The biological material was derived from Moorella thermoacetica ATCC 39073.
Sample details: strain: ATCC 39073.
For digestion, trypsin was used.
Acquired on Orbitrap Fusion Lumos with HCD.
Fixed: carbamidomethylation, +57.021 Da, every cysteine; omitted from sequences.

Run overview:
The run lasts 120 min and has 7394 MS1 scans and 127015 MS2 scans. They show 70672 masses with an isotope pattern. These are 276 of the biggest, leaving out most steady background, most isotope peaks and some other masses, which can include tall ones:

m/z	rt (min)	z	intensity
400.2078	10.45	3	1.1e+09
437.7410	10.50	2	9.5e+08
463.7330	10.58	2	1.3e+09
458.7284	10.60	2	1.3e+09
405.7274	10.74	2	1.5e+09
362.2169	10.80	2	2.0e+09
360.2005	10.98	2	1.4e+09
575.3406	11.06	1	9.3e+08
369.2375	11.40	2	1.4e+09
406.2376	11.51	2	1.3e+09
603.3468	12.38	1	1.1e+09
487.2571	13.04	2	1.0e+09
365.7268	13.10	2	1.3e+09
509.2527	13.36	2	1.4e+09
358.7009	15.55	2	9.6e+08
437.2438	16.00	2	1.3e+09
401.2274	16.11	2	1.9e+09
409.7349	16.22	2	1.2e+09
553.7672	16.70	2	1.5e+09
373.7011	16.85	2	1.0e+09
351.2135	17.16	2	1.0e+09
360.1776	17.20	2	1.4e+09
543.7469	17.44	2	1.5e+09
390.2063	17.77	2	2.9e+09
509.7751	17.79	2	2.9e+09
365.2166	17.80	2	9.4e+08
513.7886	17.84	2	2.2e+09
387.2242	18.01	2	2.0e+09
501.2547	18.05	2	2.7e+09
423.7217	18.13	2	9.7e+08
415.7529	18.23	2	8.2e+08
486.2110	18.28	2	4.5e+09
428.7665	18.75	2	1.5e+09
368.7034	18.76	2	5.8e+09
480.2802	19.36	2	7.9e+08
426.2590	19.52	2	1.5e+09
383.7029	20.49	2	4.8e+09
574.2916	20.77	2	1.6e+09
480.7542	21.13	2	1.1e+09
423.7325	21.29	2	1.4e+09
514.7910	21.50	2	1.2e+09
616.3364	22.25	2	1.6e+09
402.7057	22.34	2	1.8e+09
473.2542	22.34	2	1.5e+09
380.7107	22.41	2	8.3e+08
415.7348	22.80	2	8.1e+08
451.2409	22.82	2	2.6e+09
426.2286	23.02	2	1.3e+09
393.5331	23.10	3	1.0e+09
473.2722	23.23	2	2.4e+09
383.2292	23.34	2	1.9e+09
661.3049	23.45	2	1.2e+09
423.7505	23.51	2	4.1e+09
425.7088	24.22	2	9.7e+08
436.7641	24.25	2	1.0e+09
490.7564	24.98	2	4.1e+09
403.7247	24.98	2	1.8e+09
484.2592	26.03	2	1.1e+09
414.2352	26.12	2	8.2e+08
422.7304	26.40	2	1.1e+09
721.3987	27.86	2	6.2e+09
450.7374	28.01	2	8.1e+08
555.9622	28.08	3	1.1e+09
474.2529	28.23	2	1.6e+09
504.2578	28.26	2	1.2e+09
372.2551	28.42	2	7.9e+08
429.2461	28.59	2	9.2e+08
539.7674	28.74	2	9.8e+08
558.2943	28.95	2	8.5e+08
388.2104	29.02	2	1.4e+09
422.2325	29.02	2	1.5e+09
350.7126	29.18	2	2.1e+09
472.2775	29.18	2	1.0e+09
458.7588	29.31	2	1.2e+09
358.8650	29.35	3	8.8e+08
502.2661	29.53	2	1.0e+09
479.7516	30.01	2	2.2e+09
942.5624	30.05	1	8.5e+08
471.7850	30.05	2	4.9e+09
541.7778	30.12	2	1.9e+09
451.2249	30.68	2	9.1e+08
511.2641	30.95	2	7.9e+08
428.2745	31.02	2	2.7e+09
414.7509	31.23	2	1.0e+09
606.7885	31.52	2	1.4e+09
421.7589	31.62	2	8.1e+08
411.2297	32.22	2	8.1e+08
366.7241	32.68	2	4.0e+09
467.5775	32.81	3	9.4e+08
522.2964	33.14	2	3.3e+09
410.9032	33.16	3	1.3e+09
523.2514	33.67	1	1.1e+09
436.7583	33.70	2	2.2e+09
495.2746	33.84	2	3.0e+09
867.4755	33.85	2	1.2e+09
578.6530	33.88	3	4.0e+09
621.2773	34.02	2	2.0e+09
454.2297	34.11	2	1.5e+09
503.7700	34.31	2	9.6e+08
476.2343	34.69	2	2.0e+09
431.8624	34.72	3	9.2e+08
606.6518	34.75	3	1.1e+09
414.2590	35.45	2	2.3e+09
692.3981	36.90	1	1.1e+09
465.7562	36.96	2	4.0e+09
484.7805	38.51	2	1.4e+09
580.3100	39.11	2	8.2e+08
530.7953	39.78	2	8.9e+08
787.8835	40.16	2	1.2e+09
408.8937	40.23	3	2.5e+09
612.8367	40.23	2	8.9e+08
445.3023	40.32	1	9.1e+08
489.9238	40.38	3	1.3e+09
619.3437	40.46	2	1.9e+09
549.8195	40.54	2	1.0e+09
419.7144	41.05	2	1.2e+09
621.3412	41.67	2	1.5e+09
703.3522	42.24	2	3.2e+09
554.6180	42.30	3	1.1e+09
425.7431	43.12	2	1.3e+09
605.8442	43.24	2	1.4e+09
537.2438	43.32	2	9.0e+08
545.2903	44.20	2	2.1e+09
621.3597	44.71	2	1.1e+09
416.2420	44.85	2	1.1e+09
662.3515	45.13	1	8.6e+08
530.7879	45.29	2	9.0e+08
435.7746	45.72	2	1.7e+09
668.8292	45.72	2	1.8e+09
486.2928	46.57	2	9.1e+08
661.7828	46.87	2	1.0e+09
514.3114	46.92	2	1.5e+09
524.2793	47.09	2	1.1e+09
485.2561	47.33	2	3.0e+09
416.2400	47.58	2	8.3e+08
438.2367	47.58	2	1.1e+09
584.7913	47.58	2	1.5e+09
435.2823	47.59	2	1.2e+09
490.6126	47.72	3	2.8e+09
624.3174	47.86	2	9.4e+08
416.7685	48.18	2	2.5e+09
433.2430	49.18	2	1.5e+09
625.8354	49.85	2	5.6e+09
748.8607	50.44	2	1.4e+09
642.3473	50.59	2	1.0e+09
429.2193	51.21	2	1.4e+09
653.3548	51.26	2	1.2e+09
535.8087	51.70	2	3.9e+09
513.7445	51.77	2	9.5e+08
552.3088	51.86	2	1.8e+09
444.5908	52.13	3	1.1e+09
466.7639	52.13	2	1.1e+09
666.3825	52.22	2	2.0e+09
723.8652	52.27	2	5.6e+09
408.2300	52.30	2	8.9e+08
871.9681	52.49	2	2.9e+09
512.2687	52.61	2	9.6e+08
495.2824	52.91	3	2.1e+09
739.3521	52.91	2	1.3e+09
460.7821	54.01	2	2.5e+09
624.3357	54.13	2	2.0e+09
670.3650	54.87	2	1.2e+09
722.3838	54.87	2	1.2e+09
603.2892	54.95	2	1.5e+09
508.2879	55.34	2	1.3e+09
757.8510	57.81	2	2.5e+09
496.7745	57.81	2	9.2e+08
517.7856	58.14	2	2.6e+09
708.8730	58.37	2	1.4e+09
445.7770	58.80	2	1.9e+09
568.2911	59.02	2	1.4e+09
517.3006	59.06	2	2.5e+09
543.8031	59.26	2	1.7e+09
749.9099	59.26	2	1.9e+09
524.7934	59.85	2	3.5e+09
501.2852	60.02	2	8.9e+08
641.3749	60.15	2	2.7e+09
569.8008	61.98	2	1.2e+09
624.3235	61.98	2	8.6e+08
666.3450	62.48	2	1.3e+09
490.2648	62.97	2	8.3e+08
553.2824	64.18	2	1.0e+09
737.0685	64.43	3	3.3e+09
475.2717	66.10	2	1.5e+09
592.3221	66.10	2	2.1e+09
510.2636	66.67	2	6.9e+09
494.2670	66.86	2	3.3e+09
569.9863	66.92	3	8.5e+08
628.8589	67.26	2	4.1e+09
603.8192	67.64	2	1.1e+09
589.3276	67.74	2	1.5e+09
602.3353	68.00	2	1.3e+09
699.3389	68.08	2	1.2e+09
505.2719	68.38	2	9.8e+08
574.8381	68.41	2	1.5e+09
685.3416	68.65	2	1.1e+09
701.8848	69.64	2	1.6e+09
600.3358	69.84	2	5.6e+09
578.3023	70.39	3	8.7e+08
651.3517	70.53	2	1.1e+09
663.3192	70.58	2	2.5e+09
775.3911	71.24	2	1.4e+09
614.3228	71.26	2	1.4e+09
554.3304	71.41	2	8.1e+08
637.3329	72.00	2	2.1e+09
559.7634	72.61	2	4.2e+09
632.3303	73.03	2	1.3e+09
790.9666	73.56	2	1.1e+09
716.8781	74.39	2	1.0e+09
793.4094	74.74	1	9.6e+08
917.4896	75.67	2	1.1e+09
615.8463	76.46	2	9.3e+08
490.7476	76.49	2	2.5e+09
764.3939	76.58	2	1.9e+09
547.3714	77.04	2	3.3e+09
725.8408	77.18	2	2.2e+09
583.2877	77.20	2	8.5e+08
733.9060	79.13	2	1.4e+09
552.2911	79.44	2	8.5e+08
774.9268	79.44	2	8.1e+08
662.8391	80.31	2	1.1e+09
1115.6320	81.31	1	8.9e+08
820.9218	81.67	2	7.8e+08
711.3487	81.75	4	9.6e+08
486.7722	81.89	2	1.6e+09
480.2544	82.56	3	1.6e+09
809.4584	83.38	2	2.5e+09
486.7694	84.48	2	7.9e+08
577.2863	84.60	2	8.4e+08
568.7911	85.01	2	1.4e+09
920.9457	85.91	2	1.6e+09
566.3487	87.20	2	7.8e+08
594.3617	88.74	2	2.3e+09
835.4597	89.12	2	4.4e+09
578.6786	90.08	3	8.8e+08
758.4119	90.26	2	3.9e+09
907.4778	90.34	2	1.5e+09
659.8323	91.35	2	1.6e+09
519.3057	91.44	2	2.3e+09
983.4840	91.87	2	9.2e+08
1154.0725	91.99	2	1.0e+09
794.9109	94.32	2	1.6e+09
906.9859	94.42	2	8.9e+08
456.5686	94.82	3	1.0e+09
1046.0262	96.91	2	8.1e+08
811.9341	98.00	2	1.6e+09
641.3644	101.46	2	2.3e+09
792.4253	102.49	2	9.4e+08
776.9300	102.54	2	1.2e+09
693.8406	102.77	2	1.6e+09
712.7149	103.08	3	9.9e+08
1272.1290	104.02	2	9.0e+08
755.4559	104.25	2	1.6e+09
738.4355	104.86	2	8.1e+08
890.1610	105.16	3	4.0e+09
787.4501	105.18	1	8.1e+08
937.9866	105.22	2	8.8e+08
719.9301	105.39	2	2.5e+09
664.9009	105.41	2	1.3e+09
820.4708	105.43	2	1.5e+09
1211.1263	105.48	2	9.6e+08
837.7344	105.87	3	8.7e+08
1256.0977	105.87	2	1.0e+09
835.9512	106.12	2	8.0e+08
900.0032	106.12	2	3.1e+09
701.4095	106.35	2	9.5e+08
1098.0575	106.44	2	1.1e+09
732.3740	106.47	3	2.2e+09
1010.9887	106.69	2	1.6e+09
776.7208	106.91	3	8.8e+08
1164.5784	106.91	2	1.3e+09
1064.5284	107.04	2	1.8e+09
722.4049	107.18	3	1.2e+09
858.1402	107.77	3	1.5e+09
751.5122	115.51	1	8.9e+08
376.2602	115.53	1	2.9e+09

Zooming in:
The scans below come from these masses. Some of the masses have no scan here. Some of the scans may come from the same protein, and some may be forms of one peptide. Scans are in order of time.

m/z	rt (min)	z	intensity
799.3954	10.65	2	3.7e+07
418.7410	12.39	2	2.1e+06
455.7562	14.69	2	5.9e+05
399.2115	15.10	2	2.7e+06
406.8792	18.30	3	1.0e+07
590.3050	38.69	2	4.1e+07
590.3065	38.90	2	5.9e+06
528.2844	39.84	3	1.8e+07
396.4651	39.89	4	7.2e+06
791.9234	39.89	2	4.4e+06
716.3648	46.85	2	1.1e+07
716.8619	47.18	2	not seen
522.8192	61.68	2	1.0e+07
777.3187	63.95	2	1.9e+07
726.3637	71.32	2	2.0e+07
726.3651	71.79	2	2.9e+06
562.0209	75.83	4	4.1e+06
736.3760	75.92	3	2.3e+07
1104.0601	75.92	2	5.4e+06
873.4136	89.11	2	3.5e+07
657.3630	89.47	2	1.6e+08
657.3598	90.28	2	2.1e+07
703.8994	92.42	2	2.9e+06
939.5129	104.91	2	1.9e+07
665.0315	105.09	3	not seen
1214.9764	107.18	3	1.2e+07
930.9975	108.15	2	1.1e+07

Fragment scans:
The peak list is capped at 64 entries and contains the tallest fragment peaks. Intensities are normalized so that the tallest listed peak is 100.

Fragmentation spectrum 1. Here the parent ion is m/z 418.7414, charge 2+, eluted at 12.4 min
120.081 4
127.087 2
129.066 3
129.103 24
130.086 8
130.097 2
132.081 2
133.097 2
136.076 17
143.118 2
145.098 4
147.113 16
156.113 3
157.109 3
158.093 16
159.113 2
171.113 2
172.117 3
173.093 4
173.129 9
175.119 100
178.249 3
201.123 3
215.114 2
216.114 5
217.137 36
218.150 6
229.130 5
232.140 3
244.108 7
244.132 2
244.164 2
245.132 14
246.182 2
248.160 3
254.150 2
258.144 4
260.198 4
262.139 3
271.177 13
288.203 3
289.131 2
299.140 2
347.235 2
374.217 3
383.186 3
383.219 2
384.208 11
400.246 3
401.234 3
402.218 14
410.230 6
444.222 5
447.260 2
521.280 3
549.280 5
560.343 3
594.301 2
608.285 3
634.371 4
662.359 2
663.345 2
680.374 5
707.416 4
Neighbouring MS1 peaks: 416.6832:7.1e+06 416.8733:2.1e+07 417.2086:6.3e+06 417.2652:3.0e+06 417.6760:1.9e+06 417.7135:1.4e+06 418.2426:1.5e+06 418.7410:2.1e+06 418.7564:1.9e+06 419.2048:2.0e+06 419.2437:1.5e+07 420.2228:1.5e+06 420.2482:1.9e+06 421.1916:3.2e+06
Putative IDs:
1. RGYTALR 95%
Source protein: Nitrite and sulphite reductase 4Fe-4S region (Moth_1168, Q2RJA7)
Explained peaks:
- 175.119: y1
- 288.203: y2
- 680.374: y6
- 549.280: b5
- 662.359: b6
- 157.109: y1-18
- 158.093: y1-17
- 271.177: y2-17
- 663.345: y6-17
- 521.280: a5
- 634.371: a6
- 410.230: precursor-17^2
- 136.076: immonium Y

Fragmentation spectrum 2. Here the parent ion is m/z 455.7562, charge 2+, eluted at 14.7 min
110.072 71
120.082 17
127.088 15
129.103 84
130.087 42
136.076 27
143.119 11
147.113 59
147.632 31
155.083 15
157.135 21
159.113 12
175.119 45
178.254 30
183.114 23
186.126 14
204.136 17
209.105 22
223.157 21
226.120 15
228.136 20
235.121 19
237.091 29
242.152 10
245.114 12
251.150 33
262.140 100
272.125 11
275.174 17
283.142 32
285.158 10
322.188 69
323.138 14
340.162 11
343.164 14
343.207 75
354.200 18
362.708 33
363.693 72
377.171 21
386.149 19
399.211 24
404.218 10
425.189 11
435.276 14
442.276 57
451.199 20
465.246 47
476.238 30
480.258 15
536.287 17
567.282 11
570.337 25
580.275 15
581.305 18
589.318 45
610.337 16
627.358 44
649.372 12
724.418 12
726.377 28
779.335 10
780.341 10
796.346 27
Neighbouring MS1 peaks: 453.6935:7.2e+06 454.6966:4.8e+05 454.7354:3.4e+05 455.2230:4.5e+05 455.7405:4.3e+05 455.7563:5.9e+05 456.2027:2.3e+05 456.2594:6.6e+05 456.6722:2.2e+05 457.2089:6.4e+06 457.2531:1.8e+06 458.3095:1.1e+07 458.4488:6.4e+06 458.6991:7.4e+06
Putative IDs:
1. LAHLVDDK 90%
Source protein: DNA-directed RNA polymerase subunit beta (rpoB, Q2RFN9)
Explained peaks:
- 147.113: y1
- 262.140: y2
- 377.171: y3
- 476.238: y4
- 589.318: y5
- 726.377: y6
- 363.693: y6^2
- 399.211: y7^2
- 322.188: b3
- 435.276: b4
- 649.372: b6
- 129.103: y1-18
- 130.087: y1-17
- 245.114: y2-17
- 157.135: a2
- 465.246: int HLVD
- 110.072: immonium H

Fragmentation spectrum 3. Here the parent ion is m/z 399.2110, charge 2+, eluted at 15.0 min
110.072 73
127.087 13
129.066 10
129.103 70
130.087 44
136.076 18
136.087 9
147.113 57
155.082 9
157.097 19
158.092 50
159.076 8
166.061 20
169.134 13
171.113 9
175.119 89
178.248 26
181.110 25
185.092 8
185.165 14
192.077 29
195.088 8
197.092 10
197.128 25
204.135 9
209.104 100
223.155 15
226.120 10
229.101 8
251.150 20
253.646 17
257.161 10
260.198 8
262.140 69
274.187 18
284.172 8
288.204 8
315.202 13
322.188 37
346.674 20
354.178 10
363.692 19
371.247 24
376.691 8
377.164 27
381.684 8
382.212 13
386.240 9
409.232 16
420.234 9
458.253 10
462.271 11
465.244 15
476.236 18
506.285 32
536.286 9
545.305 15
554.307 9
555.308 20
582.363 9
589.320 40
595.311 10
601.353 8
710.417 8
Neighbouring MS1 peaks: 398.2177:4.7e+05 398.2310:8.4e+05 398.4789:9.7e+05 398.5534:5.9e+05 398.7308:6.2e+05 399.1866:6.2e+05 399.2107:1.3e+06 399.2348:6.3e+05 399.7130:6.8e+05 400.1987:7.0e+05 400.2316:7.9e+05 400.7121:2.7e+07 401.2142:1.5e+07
Compared with scan 2, this peptide measures about 113.09 Da lighter. The peaks in common include that scan's y1, y2, y3, y4, y5 and y6^2. Shifted by that mass: that scan's b3 to 209.104 (b2 here), b4 to 322.188 (b3 here), b6 to 536.286 (b5 here).
Putative IDs:
1. AHLVDDK 99%
Source protein: DNA-directed RNA polymerase subunit beta (rpoB, Q2RFN9)
Explained peaks:
- 147.113: y1
- 262.140: y2
- 377.164: y3
- 476.236: y4
- 589.320: y5
- 363.692: y6^2
- 209.104: b2
- 322.188: b3
- 536.286: b5
- 129.103: y1-18
- 130.087: y1-17
- 181.110: a2
- 465.244: int HLVD
- 110.072: immonium H

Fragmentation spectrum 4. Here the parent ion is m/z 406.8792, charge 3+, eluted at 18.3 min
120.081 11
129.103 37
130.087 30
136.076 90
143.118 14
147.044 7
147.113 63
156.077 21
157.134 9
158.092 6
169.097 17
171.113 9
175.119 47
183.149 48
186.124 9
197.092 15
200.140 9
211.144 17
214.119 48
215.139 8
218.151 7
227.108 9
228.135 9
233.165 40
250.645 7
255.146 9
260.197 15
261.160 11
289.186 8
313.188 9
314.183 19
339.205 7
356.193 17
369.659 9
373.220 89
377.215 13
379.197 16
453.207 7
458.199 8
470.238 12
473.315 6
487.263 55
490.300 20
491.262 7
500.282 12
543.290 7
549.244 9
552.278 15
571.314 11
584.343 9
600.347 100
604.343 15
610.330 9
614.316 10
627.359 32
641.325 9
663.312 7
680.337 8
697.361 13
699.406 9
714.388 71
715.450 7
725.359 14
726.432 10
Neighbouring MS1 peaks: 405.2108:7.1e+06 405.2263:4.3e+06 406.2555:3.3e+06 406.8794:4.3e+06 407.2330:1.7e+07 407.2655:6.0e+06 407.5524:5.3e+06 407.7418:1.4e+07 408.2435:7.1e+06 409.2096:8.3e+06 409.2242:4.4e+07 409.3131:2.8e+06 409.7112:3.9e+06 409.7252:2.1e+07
Putative IDs:
1. YGNGTVHLTTR 99%
Source protein: Nitrite and sulphite reductase 4Fe-4S region (Moth_1168, Q2RJA7)
Explained peaks:
- 175.119: y1
- 377.215: y3
- 490.300: y4
- 627.359: y5
- 314.183: y5^2
- 726.432: y6
- 158.092: y1-17
- 610.330: y5-17
- 491.262: y9-17^2
- 136.076: immonium Y
Probably co-isolated: VNLNPTR/2 at m/z 407.23, with b2 214.119, y3 373.220, y4 487.263, y5 600.347, y6 714.388

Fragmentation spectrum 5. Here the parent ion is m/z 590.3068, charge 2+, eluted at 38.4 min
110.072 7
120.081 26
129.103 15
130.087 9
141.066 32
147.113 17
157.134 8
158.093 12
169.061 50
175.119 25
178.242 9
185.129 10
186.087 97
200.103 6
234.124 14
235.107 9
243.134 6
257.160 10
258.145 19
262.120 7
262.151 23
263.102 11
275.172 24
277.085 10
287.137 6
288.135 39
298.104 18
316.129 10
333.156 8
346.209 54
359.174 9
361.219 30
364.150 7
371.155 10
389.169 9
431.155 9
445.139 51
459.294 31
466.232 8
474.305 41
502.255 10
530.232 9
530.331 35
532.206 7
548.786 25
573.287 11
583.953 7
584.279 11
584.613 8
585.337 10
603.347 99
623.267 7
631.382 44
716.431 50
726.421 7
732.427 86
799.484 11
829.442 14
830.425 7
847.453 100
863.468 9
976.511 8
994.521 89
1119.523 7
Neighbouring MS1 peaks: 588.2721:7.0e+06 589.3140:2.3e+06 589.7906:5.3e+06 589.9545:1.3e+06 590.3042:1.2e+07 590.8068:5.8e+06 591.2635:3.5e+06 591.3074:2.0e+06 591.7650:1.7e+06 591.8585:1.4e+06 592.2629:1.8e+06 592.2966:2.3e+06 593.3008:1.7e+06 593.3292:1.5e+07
Putative IDs:
1. ANFDTTALAQK 99%
Source protein: Nitrite and sulphite reductase 4Fe-4S region (Moth_1168, Q2RJA7)
Explained peaks:
- 147.113: y1
- 275.172: y2
- 346.209: y3
- 459.294: y4
- 530.331: y5
- 631.382: y6
- 732.427: y7
- 847.453: y8
- 994.521: y9
- 186.087: b2
- 333.156: b3
- 129.103: y1-18
- 130.087: y1-17
- 257.160: y2-18
- 258.145: y2-17
- 829.442: y8-18
- 830.425: y8-17
- 976.511: y9-18
- 169.061: b2-17
- 316.129: b3-17
- 431.155: b4-17
- 532.206: b5-17
- 158.093: a2
- 157.134: int AL-28
- 185.129: int AL
- 200.103: int AQ
- 234.124: int NF-28
- 235.107: int FD-28
- 262.120: int NF
- 263.102: int FD
- 364.150: int FDT
- 389.169: int DTTA
- 120.081: immonium F

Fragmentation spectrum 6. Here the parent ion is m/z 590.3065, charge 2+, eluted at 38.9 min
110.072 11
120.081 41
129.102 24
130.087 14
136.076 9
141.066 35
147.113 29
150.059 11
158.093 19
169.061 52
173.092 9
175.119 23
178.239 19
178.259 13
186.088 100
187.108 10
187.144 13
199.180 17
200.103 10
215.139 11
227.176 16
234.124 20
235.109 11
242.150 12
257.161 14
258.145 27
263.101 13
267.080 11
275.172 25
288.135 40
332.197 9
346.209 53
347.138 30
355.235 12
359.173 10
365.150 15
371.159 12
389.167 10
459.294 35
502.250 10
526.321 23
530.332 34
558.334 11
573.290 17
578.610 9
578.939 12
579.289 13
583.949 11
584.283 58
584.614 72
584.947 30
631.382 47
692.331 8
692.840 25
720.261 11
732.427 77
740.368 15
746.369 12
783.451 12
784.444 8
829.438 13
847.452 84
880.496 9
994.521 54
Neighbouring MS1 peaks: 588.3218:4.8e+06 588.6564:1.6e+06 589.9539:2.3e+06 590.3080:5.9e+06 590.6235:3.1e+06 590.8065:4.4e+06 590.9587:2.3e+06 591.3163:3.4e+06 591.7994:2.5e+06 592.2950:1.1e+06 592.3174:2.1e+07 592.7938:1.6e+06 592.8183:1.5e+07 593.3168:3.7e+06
Same precursor as scan 5 and at about the same time. The peaks in common include that scan's y2, y3, y4, y5, y6, y7, y8 and y9.
Putative IDs:
1. ANFDTTALAQK 99%
Source protein: Nitrite and sulphite reductase 4Fe-4S region (Moth_1168, Q2RJA7)
Explained peaks:
- 147.113: y1
- 275.172: y2
- 346.209: y3
- 459.294: y4
- 530.332: y5
- 631.382: y6
- 732.427: y7
- 847.452: y8
- 994.521: y9
- 186.088: b2
- 129.102: y1-18
- 130.087: y1-17
- 257.161: y2-18
- 258.145: y2-17
- 829.438: y8-18
- 169.061: b2-17
- 158.093: a2
- 173.092: int TA
- 200.103: int AQ
- 235.109: int FD-28
- 263.101: int FD
- 389.167: int DTTA
- 120.081: immonium F

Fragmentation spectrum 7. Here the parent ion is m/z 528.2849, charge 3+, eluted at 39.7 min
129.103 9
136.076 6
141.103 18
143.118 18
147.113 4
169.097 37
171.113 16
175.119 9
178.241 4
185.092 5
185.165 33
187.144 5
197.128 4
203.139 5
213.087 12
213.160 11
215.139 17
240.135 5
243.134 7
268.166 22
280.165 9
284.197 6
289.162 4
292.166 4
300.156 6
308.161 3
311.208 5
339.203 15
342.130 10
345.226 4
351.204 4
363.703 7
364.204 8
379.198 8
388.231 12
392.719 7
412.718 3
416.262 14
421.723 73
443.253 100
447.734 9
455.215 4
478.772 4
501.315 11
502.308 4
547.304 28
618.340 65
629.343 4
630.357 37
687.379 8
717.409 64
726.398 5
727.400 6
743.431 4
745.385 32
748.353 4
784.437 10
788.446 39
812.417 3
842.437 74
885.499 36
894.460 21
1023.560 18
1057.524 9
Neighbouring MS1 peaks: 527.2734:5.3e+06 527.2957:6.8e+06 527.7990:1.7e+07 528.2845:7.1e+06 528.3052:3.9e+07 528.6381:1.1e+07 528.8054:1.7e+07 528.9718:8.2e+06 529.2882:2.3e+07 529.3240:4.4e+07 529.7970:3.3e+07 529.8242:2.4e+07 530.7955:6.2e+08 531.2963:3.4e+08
Putative IDs:
1. IEGLIYPNHYHVK 90%
Source protein: Nitrite and sulphite reductase 4Fe-4S region (Moth_1168, Q2RJA7)
Explained peaks:
- 147.113: y1
- 894.460: y7
- 447.734: y7^2
- 1057.524: y8
- 243.134: b2
- 300.156: b3
- 129.103: y1-18
- 215.139: a2
- 136.076: immonium Y
Probably co-isolated: VAPAVAMAVAR/2 at m/z 528.30, with b2 171.113, y1 175.119, b3 268.166, b4 339.203, y3 345.226, y4 416.262, y5 547.304, y6 618.340, y7 717.409, y8 788.446, y9 885.499

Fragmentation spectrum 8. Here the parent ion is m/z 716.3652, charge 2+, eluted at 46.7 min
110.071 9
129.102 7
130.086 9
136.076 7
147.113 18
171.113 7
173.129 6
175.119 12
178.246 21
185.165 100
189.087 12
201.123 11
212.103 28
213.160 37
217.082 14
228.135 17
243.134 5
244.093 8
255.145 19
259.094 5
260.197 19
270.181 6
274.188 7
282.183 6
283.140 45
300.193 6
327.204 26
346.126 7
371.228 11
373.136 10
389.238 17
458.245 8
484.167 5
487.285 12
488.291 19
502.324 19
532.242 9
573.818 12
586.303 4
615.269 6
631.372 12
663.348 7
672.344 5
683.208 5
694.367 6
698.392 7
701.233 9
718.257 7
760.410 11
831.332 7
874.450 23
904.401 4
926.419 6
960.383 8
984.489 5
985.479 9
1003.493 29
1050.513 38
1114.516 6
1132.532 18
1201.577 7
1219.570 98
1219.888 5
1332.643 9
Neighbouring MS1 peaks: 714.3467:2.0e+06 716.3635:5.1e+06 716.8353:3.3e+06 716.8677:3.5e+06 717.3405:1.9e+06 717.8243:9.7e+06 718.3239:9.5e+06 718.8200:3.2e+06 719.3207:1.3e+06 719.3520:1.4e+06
Putative IDs:
1. VLSEENEEIEIK 99%
Source protein: DNA-directed RNA polymerase subunit beta (rpoB, Q2RFN9)
Explained peaks:
- 147.113: y1
- 260.197: y2
- 389.238: y3
- 502.324: y4
- 631.372: y5
- 760.410: y6
- 874.450: y7
- 1003.493: y8
- 1132.532: y9
- 1219.570: y10
- 1332.643: y11
- 213.160: b2
- 300.193: b3
- 129.102: y1-18
- 130.086: y1-17
- 371.228: y3-18
- 985.479: y8-18
- 1114.516: y9-18
- 282.183: b3-18
- 185.165: a2
- 173.129: int LS-28
- 189.087: int SE-28
- 201.123: int LS
- 217.082: int SE
- 243.134: int EI
- 244.093: int EN
- 259.094: int EE
- 346.126: int SEE
- 373.136: int EEN

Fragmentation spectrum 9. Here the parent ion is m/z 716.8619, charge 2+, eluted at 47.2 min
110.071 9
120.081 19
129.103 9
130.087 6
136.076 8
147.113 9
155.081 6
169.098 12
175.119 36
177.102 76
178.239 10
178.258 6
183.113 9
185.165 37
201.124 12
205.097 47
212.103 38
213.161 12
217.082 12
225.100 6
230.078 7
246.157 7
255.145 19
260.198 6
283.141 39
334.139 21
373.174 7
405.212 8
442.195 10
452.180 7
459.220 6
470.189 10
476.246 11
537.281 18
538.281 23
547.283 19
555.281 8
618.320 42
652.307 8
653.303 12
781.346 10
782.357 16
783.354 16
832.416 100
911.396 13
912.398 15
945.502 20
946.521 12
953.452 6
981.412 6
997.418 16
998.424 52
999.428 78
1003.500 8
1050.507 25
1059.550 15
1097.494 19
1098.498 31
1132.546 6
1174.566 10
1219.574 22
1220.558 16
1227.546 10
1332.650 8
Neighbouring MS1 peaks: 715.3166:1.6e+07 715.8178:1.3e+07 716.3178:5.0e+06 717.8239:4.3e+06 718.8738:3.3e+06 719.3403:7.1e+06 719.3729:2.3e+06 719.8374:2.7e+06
Putative IDs:
1. VLSEENEEIEIK at M+1 80%
2. something unlisted 20%
Source protein: DNA-directed RNA polymerase subunit beta (rpoB, Q2RFN9), if the peptide is right
Explained peaks:
- 147.113: y1
- 260.198: y2
- 1003.500: y8
- 1132.546: y9
- 1219.574: y10
- 1332.650: y11
- 213.161: b2
- 129.103: y1-18
- 130.087: y1-17
- 783.354: b7-18
- 912.398: b8-18
- 185.165: a2

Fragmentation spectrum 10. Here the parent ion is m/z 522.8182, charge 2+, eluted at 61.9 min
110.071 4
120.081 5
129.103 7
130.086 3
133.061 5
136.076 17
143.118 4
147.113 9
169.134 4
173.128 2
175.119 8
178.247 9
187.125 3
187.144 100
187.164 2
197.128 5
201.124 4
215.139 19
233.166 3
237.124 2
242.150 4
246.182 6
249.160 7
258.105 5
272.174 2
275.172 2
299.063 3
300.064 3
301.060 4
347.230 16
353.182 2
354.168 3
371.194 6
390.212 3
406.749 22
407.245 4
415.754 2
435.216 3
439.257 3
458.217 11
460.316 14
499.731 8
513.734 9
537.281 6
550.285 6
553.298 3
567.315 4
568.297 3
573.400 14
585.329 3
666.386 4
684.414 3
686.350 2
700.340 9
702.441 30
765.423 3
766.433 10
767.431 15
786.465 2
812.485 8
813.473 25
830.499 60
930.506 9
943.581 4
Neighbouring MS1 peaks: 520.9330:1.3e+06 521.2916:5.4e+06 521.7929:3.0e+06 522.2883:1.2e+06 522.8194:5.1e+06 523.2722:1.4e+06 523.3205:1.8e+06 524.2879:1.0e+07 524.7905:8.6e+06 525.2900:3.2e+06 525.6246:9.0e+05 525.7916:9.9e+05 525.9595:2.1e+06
Putative IDs:
1. TLQEILTVK 99%
Source protein: DNA-directed RNA polymerase subunit beta (rpoB, Q2RFN9)
Explained peaks:
- 147.113: y1
- 246.182: y2
- 347.230: y3
- 460.316: y4
- 573.400: y5
- 702.441: y6
- 830.499: y7
- 415.754: y7^2
- 943.581: y8
- 215.139: b2
- 585.329: b5
- 129.103: y1-18
- 130.086: y1-17
- 812.485: y7-18
- 813.473: y7-17
- 406.749: y7-18^2
- 407.245: y7-17^2
- 197.128: b2-18
- 567.315: b5-18
- 568.297: b5-17
- 187.144: a2
- 173.128: int TV-28
- 201.124: int TV
- 242.150: int LQ
- 353.182: int LQE-18
- 371.194: int LQE

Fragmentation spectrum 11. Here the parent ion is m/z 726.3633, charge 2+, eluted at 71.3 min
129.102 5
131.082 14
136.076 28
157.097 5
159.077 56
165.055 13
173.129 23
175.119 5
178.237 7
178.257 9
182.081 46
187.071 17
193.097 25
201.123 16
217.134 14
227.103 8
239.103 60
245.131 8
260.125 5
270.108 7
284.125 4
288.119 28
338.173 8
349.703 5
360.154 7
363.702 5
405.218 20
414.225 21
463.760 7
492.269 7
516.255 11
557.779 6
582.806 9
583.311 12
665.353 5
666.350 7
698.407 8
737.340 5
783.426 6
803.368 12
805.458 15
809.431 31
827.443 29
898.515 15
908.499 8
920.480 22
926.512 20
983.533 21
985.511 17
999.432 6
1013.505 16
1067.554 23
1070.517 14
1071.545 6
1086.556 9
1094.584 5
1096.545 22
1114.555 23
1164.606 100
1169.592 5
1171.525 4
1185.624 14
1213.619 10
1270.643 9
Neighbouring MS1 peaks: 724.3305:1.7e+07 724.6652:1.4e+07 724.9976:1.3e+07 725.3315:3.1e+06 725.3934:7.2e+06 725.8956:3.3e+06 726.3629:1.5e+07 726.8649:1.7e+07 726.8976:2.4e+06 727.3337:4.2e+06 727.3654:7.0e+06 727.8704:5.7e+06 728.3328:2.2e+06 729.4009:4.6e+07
Putative IDs:
1. TGEPFDRPITVGY 99%
Source protein: DNA-directed RNA polymerase subunit beta (rpoB, Q2RFN9)
Explained peaks:
- 182.081: y1
- 239.103: y2
- 338.173: y3
- 805.458: y7
- 920.480: y8
- 1067.554: y9
- 1164.606: y10
- 582.806: y10^2
- 159.077: b2
- 288.119: b3
- 803.368: b7
- 1013.505: b9
- 1114.555: b10
- 557.779: b10^2
- 1213.619: b11
- 1270.643: b12
- 270.108: b3-18
- 1096.545: b10-18
- 131.082: a2
- 260.125: a3
- 985.511: a9
- 1086.556: a10
- 1185.624: a11
- 129.102: int VG-28
- 157.097: int VG
- 173.129: int TV-28
- 187.071: int GE
- 201.123: int TV
- 217.134: int PF-28
- 227.103: int EP
- 245.131: int PF
- 284.125: int GEP
- 360.154: int PFD
- 516.255: int PFDR
- 136.076: immonium Y
- 583.311: y10^2+i

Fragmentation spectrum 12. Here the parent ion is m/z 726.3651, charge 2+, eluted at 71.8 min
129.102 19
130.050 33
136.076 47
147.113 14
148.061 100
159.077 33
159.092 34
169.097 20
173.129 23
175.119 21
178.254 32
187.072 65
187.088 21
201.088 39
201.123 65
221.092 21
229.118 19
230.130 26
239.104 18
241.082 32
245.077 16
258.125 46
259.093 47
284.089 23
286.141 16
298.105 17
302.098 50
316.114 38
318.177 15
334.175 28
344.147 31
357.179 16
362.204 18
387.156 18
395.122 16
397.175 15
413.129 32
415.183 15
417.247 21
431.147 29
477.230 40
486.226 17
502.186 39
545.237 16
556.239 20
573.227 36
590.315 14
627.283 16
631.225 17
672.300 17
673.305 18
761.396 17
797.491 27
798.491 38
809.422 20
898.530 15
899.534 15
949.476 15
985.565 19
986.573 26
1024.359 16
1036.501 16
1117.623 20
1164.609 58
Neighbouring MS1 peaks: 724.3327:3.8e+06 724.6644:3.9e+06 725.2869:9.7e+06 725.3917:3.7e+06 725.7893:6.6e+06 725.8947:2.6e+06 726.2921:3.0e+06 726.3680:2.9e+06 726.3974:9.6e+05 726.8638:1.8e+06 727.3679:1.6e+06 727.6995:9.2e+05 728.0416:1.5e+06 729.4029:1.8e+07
Putative IDs: no reliable match

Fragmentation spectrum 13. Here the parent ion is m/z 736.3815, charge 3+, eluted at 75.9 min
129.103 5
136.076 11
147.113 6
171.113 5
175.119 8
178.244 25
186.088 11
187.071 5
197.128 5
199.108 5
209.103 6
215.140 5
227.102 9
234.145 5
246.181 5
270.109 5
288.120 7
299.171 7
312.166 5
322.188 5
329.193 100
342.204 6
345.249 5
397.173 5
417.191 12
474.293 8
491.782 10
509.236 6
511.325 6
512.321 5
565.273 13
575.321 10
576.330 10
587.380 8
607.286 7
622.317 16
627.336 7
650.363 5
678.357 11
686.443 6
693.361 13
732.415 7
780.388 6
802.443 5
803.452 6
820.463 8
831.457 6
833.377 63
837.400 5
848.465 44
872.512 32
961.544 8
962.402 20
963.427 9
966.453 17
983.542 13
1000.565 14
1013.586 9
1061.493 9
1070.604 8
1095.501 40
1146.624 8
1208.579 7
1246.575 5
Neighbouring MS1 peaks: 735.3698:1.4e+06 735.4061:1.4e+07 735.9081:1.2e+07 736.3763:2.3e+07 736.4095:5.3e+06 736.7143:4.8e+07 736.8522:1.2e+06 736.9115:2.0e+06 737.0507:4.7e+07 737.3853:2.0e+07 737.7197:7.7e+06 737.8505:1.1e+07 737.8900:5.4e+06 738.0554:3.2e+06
Putative IDs:
1. AHLQDIGIIGQVEPEYDPGR 90%
Source protein: Nitrite and sulphite reductase 4Fe-4S region (Moth_1168, Q2RJA7)
Explained peaks:
- 175.119: y1
- 329.193: y3
- 607.286: y5
- 833.377: y7
- 417.191: y7^2
- 1061.493: y9
- 1246.575: y11
- 209.103: b2
- 322.188: b3
- 565.273: b5
- 678.357: b6
- 848.465: b8
- 961.544: b9
- 1146.624: b11
- 312.166: y3-17
- 1000.565: b10-18
- 650.363: a6
- 820.463: a8
- 171.113: int IG
- 186.088: int GQ
- 199.108: int EP-28
- 227.102: int EP
- 270.109: int DPG
- 299.171: int IGQ
- 136.076: immonium Y
Probably co-isolated: LEEHLASGEEIQGEVIEVVK/3 at m/z 736.72, with y1 147.113, y2 246.181, y3 345.249, y4 474.293, b4 509.236, y5 587.380, b5 622.317, y6 686.443, b6 693.361, b7 780.388, y8 872.512, b9 966.453, b10 1095.501, b11 1208.579

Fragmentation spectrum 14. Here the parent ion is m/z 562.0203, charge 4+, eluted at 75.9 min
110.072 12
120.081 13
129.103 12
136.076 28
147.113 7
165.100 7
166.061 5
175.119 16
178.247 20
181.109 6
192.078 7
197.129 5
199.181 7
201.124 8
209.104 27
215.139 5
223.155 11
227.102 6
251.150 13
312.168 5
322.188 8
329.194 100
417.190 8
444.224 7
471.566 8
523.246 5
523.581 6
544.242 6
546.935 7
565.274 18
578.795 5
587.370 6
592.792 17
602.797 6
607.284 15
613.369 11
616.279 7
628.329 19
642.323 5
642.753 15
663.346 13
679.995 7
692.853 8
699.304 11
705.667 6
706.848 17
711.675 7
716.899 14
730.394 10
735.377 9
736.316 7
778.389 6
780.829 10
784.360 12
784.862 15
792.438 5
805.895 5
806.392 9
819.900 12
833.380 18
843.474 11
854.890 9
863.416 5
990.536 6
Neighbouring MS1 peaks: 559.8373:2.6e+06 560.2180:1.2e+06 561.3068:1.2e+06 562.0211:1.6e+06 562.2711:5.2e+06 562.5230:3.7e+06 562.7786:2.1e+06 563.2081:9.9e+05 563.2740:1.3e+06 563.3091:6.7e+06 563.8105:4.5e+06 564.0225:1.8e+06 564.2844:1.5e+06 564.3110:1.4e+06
Putative IDs: no peptide assigned

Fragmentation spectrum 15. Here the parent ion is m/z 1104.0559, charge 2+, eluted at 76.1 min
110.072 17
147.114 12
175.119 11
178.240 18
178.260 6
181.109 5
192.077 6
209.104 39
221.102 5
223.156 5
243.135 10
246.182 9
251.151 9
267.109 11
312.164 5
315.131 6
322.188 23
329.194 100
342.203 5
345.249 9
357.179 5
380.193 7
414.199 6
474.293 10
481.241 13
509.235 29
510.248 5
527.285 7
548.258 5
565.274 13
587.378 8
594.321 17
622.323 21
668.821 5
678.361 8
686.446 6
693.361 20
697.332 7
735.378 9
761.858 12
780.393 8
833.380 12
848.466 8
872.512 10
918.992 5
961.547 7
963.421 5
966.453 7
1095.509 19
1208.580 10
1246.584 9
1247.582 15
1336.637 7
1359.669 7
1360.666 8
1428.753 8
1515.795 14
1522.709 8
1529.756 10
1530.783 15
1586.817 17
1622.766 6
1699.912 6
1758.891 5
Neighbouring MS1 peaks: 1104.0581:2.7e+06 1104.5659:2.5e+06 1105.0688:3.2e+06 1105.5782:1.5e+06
Same neutral mass as scan 13, in a different charge state and at about the same time. Shared peaks include that scan's b3, b5, b6, b8, b9, y1, y3 and y7.
Putative IDs:
1. AHLQDIGIIGQVEPEYDPGR 99%
Source protein: Nitrite and sulphite reductase 4Fe-4S region (Moth_1168, Q2RJA7)
Explained peaks:
- 175.119: y1
- 329.194: y3
- 833.380: y7
- 1529.756: y14
- 209.104: b2
- 322.188: b3
- 565.274: b5
- 678.361: b6
- 735.378: b7
- 848.466: b8
- 961.547: b9
- 312.164: y3-17
- 181.109: a2
- 357.179: int LQD
- 414.199: int QDIG
- 110.072: immonium H

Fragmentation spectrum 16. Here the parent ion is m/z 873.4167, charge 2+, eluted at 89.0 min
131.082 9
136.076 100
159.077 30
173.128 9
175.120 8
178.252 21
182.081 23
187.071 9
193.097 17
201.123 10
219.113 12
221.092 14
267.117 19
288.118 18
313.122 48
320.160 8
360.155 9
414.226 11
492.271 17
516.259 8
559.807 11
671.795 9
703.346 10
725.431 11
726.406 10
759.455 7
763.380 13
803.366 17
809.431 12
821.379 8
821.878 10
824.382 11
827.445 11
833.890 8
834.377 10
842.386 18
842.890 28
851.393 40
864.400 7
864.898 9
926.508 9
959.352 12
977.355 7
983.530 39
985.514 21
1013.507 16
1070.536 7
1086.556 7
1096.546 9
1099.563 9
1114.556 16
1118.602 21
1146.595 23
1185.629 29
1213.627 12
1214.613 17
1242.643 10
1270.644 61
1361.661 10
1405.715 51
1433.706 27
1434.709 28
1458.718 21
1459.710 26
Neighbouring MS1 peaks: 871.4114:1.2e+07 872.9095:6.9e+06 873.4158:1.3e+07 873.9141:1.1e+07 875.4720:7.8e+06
Compared with scan 11, the neutral mass is about 294.11 Da heavier. Shared peaks include scan 11's b2, b3, b7, b9, b10, b11, b12 and y1. Moved by the same mass: scan 11's y7 to 1099.563 (y9 here), y9 to 1361.661 (y11 here), y10 to 1458.718 (y12 here).
Putative IDs:
1. TGEPFDRPITVGYMY 99%
Source protein: DNA-directed RNA polymerase subunit beta (rpoB, Q2RFN9)
Explained peaks:
- 182.081: y1
- 313.122: y2
- 1099.563: y9
- 1361.661: y11
- 1458.718: y12
- 159.077: b2
- 288.118: b3
- 803.366: b7
- 1013.507: b9
- 1114.556: b10
- 1213.627: b11
- 1270.644: b12
- 1433.706: b13
- 1096.546: b10-18
- 131.082: a2
- 985.514: a9
- 1086.556: a10
- 1185.629: a11
- 1242.643: a12
- 1405.715: a13
- 864.898: precursor-17^2
- 320.160: int VGY
- 360.155: int PFD
- 516.259: int PFDR
- 136.076: immonium Y
- 1434.709: b13+i
- 1459.710: y12+i

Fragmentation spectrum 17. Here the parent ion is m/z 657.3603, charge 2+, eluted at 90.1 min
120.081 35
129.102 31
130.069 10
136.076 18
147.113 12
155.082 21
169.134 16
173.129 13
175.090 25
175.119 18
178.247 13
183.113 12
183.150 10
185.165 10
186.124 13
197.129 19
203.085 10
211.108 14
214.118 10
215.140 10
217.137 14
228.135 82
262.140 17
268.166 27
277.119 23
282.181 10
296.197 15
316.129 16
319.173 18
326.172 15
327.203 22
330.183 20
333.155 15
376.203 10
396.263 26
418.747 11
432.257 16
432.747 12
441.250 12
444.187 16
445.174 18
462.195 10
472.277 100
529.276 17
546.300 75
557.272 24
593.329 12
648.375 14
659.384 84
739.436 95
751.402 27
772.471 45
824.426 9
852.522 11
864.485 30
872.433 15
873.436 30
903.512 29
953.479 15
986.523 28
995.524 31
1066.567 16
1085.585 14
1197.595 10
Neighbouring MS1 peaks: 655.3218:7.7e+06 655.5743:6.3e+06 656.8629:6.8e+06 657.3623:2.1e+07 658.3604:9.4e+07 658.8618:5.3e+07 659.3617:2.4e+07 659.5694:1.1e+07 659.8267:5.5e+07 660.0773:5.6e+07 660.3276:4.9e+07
Putative IDs:
1. QGFEIPGIPLDK 99%
Source protein: Nitrite and sulphite reductase 4Fe-4S region (Moth_1168, Q2RJA7)
Explained peaks:
- 147.113: y1
- 262.140: y2
- 472.277: y4
- 739.436: y7
- 852.522: y8
- 593.329: y11^2
- 333.155: b3
- 462.195: b4
- 129.102: y1-18
- 316.129: b3-17
- 444.187: b4-18
- 445.174: b4-17
- 557.272: b5-18
- 824.426: b8-18
- 268.166: int IPG
- 326.172: int PLD
- 120.081: immonium F

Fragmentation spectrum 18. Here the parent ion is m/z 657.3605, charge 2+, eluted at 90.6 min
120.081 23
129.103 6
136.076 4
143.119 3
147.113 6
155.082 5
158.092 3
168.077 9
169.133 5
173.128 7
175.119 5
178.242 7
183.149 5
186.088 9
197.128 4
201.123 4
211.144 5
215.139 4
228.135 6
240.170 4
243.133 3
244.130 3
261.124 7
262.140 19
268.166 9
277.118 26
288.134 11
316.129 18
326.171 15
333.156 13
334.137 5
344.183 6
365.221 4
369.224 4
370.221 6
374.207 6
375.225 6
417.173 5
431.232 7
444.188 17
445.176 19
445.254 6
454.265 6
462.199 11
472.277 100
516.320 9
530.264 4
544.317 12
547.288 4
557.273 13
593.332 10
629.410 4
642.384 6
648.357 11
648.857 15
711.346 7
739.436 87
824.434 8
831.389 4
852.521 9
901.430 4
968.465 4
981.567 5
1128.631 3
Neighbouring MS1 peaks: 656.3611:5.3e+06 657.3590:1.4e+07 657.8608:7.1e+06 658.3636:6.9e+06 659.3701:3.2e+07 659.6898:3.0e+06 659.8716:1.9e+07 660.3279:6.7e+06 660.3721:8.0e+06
Same precursor as scan 17 and at about the same time. Shared peaks include that scan's b3, b4, y1, y2, y4, y7, y8 and y11^2.
Putative IDs:
1. QGFEIPGIPLDK 99%
Source protein: Nitrite and sulphite reductase 4Fe-4S region (Moth_1168, Q2RJA7)
Explained peaks:
- 147.113: y1
- 262.140: y2
- 375.225: y3
- 472.277: y4
- 642.384: y6
- 739.436: y7
- 370.221: y7^2
- 852.521: y8
- 981.567: y9
- 1128.631: y10
- 593.332: y11^2
- 186.088: b2
- 333.156: b3
- 462.199: b4
- 129.103: y1-18
- 244.130: y2-18
- 454.265: y4-18
- 168.077: b2-18
- 316.129: b3-17
- 444.188: b4-18
- 445.176: b4-17
- 557.273: b5-18
- 711.346: b7-18
- 824.434: b8-18
- 158.092: a2
- 648.357: precursor-18^2
- 155.082: int PG
- 183.149: int IP-28
- 211.144: int IP
- 215.139: int EI-28
- 243.133: int EI
- 268.166: int IPG
- 277.118: int FE
- 326.171: int PLD
- 334.137: int GFE
- 365.221: int PGIP
- 120.081: immonium F
- 648.857: precursor-18^2+i

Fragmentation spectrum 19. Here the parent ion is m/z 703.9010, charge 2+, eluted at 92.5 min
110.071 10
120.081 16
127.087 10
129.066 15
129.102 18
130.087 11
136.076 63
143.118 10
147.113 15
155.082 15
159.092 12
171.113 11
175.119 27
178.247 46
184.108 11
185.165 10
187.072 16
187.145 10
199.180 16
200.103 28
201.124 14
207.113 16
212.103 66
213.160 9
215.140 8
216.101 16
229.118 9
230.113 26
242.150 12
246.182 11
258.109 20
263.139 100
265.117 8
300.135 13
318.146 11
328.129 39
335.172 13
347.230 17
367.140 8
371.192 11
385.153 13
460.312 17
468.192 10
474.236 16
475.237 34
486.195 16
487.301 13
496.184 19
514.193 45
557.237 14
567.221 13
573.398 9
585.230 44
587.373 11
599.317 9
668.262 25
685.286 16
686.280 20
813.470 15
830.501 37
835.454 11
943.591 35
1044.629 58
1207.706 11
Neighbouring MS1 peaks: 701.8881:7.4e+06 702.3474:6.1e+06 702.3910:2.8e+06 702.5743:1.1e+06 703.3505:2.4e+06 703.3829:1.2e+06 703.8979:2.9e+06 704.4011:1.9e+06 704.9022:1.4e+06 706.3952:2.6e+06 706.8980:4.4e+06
Relative to scan 10, the neutral mass is about 362.17 Da heavier. Shared peaks include scan 10's y1, y2, y3, y4, y5, y7 and y8.
Putative IDs:
1. GAAYTLQEILTVK 99%
Source protein: DNA-directed RNA polymerase subunit beta (rpoB, Q2RFN9)
Explained peaks:
- 147.113: y1
- 246.182: y2
- 347.230: y3
- 460.312: y4
- 573.398: y5
- 830.501: y7
- 943.591: y8
- 1044.629: y9
- 1207.706: y10
- 129.066: b2
- 200.103: b3
- 129.102: y1-18
- 130.087: y1-17
- 813.470: y7-17
- 371.192: int LQE
- 136.076: immonium Y

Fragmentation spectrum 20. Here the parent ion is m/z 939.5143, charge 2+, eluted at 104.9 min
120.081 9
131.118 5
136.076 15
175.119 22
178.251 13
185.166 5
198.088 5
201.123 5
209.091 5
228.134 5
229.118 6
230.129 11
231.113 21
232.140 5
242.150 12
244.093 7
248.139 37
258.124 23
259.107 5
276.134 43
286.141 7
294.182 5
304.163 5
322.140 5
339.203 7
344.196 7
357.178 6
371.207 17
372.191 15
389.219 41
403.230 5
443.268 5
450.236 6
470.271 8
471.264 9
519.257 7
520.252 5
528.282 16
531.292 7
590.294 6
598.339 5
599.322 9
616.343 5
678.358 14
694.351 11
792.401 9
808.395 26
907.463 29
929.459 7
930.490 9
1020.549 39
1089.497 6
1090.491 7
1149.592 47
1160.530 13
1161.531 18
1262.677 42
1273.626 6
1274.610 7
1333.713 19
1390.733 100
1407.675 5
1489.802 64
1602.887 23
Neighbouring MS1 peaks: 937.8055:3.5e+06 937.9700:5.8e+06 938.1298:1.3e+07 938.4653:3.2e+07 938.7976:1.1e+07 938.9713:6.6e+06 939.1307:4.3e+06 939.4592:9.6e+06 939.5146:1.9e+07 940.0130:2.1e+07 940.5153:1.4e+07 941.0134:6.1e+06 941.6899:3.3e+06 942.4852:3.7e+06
Putative IDs:
1. QFIVGALELVNYQVER 99%
Source protein: Nitrite and sulphite reductase 4Fe-4S region (Moth_1168, Q2RJA7)
Explained peaks:
- 175.119: y1
- 304.163: y2
- 403.230: y3
- 531.292: y4
- 694.351: y5
- 808.395: y6
- 907.463: y7
- 1020.549: y8
- 1149.592: y9
- 1262.677: y10
- 1333.713: y11
- 1390.733: y12
- 1489.802: y13
- 1602.887: y14
- 276.134: b2
- 389.219: b3
- 616.343: b6
- 258.124: b2-18
- 259.107: b2-17
- 371.207: b3-18
- 372.191: b3-17
- 471.264: b4-17
- 528.282: b5-17
- 598.339: b6-18
- 599.322: b6-17
- 248.139: a2
- 201.123: int VE-28
- 228.134: int QV
- 229.118: int VE
- 242.150: int GAL
- 357.178: int QVE
- 120.081: immonium F
- 136.076: immonium Y

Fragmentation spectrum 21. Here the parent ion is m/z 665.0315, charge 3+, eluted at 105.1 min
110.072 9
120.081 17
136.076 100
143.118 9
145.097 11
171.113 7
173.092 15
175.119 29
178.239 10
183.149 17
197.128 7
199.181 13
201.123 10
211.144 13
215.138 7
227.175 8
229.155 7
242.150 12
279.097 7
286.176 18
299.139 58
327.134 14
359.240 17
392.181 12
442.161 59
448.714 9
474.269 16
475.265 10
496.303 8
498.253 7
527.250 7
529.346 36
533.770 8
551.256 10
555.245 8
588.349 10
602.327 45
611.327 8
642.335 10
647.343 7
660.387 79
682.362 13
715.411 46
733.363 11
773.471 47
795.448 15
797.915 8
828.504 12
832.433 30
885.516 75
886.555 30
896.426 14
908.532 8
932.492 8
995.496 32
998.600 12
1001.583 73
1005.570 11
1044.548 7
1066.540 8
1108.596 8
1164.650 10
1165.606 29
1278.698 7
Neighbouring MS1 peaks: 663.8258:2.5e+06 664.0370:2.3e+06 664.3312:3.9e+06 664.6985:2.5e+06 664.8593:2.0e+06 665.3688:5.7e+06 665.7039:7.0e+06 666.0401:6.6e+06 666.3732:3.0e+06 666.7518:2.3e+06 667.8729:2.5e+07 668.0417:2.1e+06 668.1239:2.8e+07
Putative IDs:
1. VPGGHLAAEYLGLIQDIAR 99%
Source protein: Nitrite and sulphite reductase 4Fe-4S region (Moth_1168, Q2RJA7)
Explained peaks:
- 175.119: y1
- 359.240: y3
- 474.269: y4
- 602.327: y5
- 715.411: y6
- 828.504: y7
- 885.516: y8
- 998.600: y9
- 197.128: b2
- 832.433: b9
- 995.496: b10
- 498.253: b10^2
- 1165.606: b12
- 1278.698: b13
- 110.072: immonium H
- 136.076: immonium Y

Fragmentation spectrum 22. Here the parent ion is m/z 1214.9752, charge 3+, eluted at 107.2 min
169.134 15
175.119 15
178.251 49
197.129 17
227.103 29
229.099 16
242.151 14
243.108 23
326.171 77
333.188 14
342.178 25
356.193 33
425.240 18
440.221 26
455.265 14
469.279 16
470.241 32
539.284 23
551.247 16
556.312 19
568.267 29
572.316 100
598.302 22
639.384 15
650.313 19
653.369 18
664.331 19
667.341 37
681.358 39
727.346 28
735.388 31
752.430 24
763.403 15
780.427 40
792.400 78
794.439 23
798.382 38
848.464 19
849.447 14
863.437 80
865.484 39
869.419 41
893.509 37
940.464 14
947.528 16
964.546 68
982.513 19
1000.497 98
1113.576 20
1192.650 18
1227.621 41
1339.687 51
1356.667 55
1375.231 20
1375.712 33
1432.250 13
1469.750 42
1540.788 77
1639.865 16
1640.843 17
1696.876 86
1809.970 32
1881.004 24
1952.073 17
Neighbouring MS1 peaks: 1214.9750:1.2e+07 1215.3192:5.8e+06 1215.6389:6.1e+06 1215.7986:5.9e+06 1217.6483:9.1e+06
Putative IDs:
1. VPEVNQLLAPMLQQEAALGVAIENIHAGYPAAGTR at M+1 95%
Source protein: Nitrite and sulphite reductase 4Fe-4S region (Moth_1168, Q2RJA7)
Explained peaks:
- 175.119: y1
- 333.188: y3
- 572.316: y6
- 735.388: y7
- 792.400: y8
- 863.437: y9
- 1000.497: y10
- 1113.576: y11
- 1227.621: y12
- 1356.667: y13
- 1469.750: y14
- 1540.788: y15
- 1639.865: y16
- 1696.876: y17
- 1809.970: y18
- 1881.004: y19
- 1339.687: y26^2
- 197.129: b2
- 326.171: b3
- 425.240: b4
- 539.284: b5
- 667.341: b6
- 780.427: b7
- 893.509: b8
- 964.546: b9
- 1192.650: b11
- 650.313: b6-17
- 763.403: b7-17
- 947.528: b9-17
- 169.134: a2
- 752.430: a7
- 227.103: int PE
- 229.099: int PM
- 242.151: int QL
- 243.108: int NQ
- 342.178: int VNQ
- 356.193: int NQL
- 455.265: int VNQL
- 469.279: int NQLL
- 470.241: int PMLQ
- 598.302: int PMLQQ
- 681.358: int PEVNQL
- 727.346: int PMLQQE

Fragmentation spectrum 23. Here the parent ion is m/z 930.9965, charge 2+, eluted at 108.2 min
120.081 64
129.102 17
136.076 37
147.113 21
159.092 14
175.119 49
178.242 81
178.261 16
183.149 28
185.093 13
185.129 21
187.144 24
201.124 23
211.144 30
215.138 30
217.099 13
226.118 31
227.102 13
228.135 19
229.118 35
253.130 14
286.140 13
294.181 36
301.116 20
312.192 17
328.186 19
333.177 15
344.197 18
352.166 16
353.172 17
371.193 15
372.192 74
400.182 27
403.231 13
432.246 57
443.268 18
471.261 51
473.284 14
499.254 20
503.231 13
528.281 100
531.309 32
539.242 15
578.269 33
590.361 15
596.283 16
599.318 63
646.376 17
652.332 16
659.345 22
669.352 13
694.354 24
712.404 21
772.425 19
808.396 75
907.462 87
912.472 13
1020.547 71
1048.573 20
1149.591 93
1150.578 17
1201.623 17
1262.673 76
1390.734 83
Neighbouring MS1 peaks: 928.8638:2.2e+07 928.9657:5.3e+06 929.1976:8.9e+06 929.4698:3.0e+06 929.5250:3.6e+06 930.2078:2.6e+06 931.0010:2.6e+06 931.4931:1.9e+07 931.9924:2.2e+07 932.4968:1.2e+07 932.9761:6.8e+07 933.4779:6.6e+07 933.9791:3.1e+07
Relative to scan 20, the neutral mass is about 17.04 Da lighter. Shared peaks include scan 20's y3, y5, y6, y7, y8, y9, y10 and y12. Shifted by that mass: that scan's b3 to 372.192, b6 to 599.318.
Putative IDs:
1. (pyro)-QFIVGALELVNYQVER 99%
Source protein: Nitrite and sulphite reductase 4Fe-4S region (Moth_1168, Q2RJA7)
Explained peaks:
- 175.119: y1
- 403.231: y3
- 694.354: y5
- 808.396: y6
- 907.462: y7
- 1020.547: y8
- 1149.591: y9
- 1262.673: y10
- 1390.734: y12
- 372.192: b3
- 471.261: b4
- 528.281: b5
- 599.318: b6
- 712.404: b7
- 344.197: a3
- 443.268: a4
- 185.129: int AL
- 201.124: int VE-28
- 228.135: int QV
- 229.118: int VE
- 371.193: int GALE
- 120.081: immonium F
- 136.076: immonium Y

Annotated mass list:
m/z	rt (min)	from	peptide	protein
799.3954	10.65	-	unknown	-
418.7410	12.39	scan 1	RGYTALR	Nitrite and sulphite reductase 4Fe-4S region (Q2RJA7)
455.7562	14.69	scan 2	LAHLVDDK	rpoB
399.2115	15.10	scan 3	AHLVDDK	rpoB
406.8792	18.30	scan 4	YGNGTVHLTTR	Nitrite and sulphite reductase 4Fe-4S region (Q2RJA7)
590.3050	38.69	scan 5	ANFDTTALAQK	Nitrite and sulphite reductase 4Fe-4S region (Q2RJA7)
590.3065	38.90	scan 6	ANFDTTALAQK	Nitrite and sulphite reductase 4Fe-4S region (Q2RJA7)
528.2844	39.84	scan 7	IEGLIYPNHYHVK	Nitrite and sulphite reductase 4Fe-4S region (Q2RJA7)
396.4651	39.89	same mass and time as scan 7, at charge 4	IEGLIYPNHYHVK	Nitrite and sulphite reductase 4Fe-4S region (Q2RJA7)
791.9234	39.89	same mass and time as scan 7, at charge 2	IEGLIYPNHYHVK	Nitrite and sulphite reductase 4Fe-4S region (Q2RJA7)
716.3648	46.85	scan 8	VLSEENEEIEIK	rpoB
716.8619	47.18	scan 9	VLSEENEEIEIK at M+1 (uncertain)	rpoB, if the peptide is right
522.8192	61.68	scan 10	TLQEILTVK	rpoB
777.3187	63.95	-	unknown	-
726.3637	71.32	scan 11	TGEPFDRPITVGY	rpoB
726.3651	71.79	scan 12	unknown	-
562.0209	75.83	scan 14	unknown	-
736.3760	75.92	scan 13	AHLQDIGIIGQVEPEYDPGR	Nitrite and sulphite reductase 4Fe-4S region (Q2RJA7)
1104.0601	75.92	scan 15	AHLQDIGIIGQVEPEYDPGR	Nitrite and sulphite reductase 4Fe-4S region (Q2RJA7)
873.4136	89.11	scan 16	TGEPFDRPITVGYMY	rpoB
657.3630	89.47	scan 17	QGFEIPGIPLDK	Nitrite and sulphite reductase 4Fe-4S region (Q2RJA7)
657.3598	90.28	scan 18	QGFEIPGIPLDK	Nitrite and sulphite reductase 4Fe-4S region (Q2RJA7)
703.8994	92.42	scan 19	GAAYTLQEILTVK	rpoB
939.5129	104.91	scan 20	QFIVGALELVNYQVER	Nitrite and sulphite reductase 4Fe-4S region (Q2RJA7)
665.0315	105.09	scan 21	VPGGHLAAEYLGLIQDIAR	Nitrite and sulphite reductase 4Fe-4S region (Q2RJA7)
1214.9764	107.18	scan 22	VPEVNQLLAPMLQQEAALGVAIENIHAGYPAAGTR at M+1	Nitrite and sulphite reductase 4Fe-4S region (Q2RJA7)
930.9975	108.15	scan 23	(pyro)-QFIVGALELVNYQVER	Nitrite and sulphite reductase 4Fe-4S region (Q2RJA7)

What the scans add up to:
- Scans 1, 4, 5, 6, 7, 13, 15, 17, 18, 20, 21, 22 and 23: 9 peptides of Nitrite and sulphite reductase 4Fe-4S region (Moth_1168, Q2RJA7). These scans cover residues 18-24, 27-45, 47-104, 118-141, 154-173 and 186-201 of its 327 residues.
- Scans 2, 3, 8, 10, 11, 16 and 19: 7 peptides of DNA-directed RNA polymerase subunit beta (rpoB, Q2RFN9). These scans cover residues 934-948, 952-959, 999-1011 and 1056-1067 of its 1141 residues. Scan 9 may belong here too.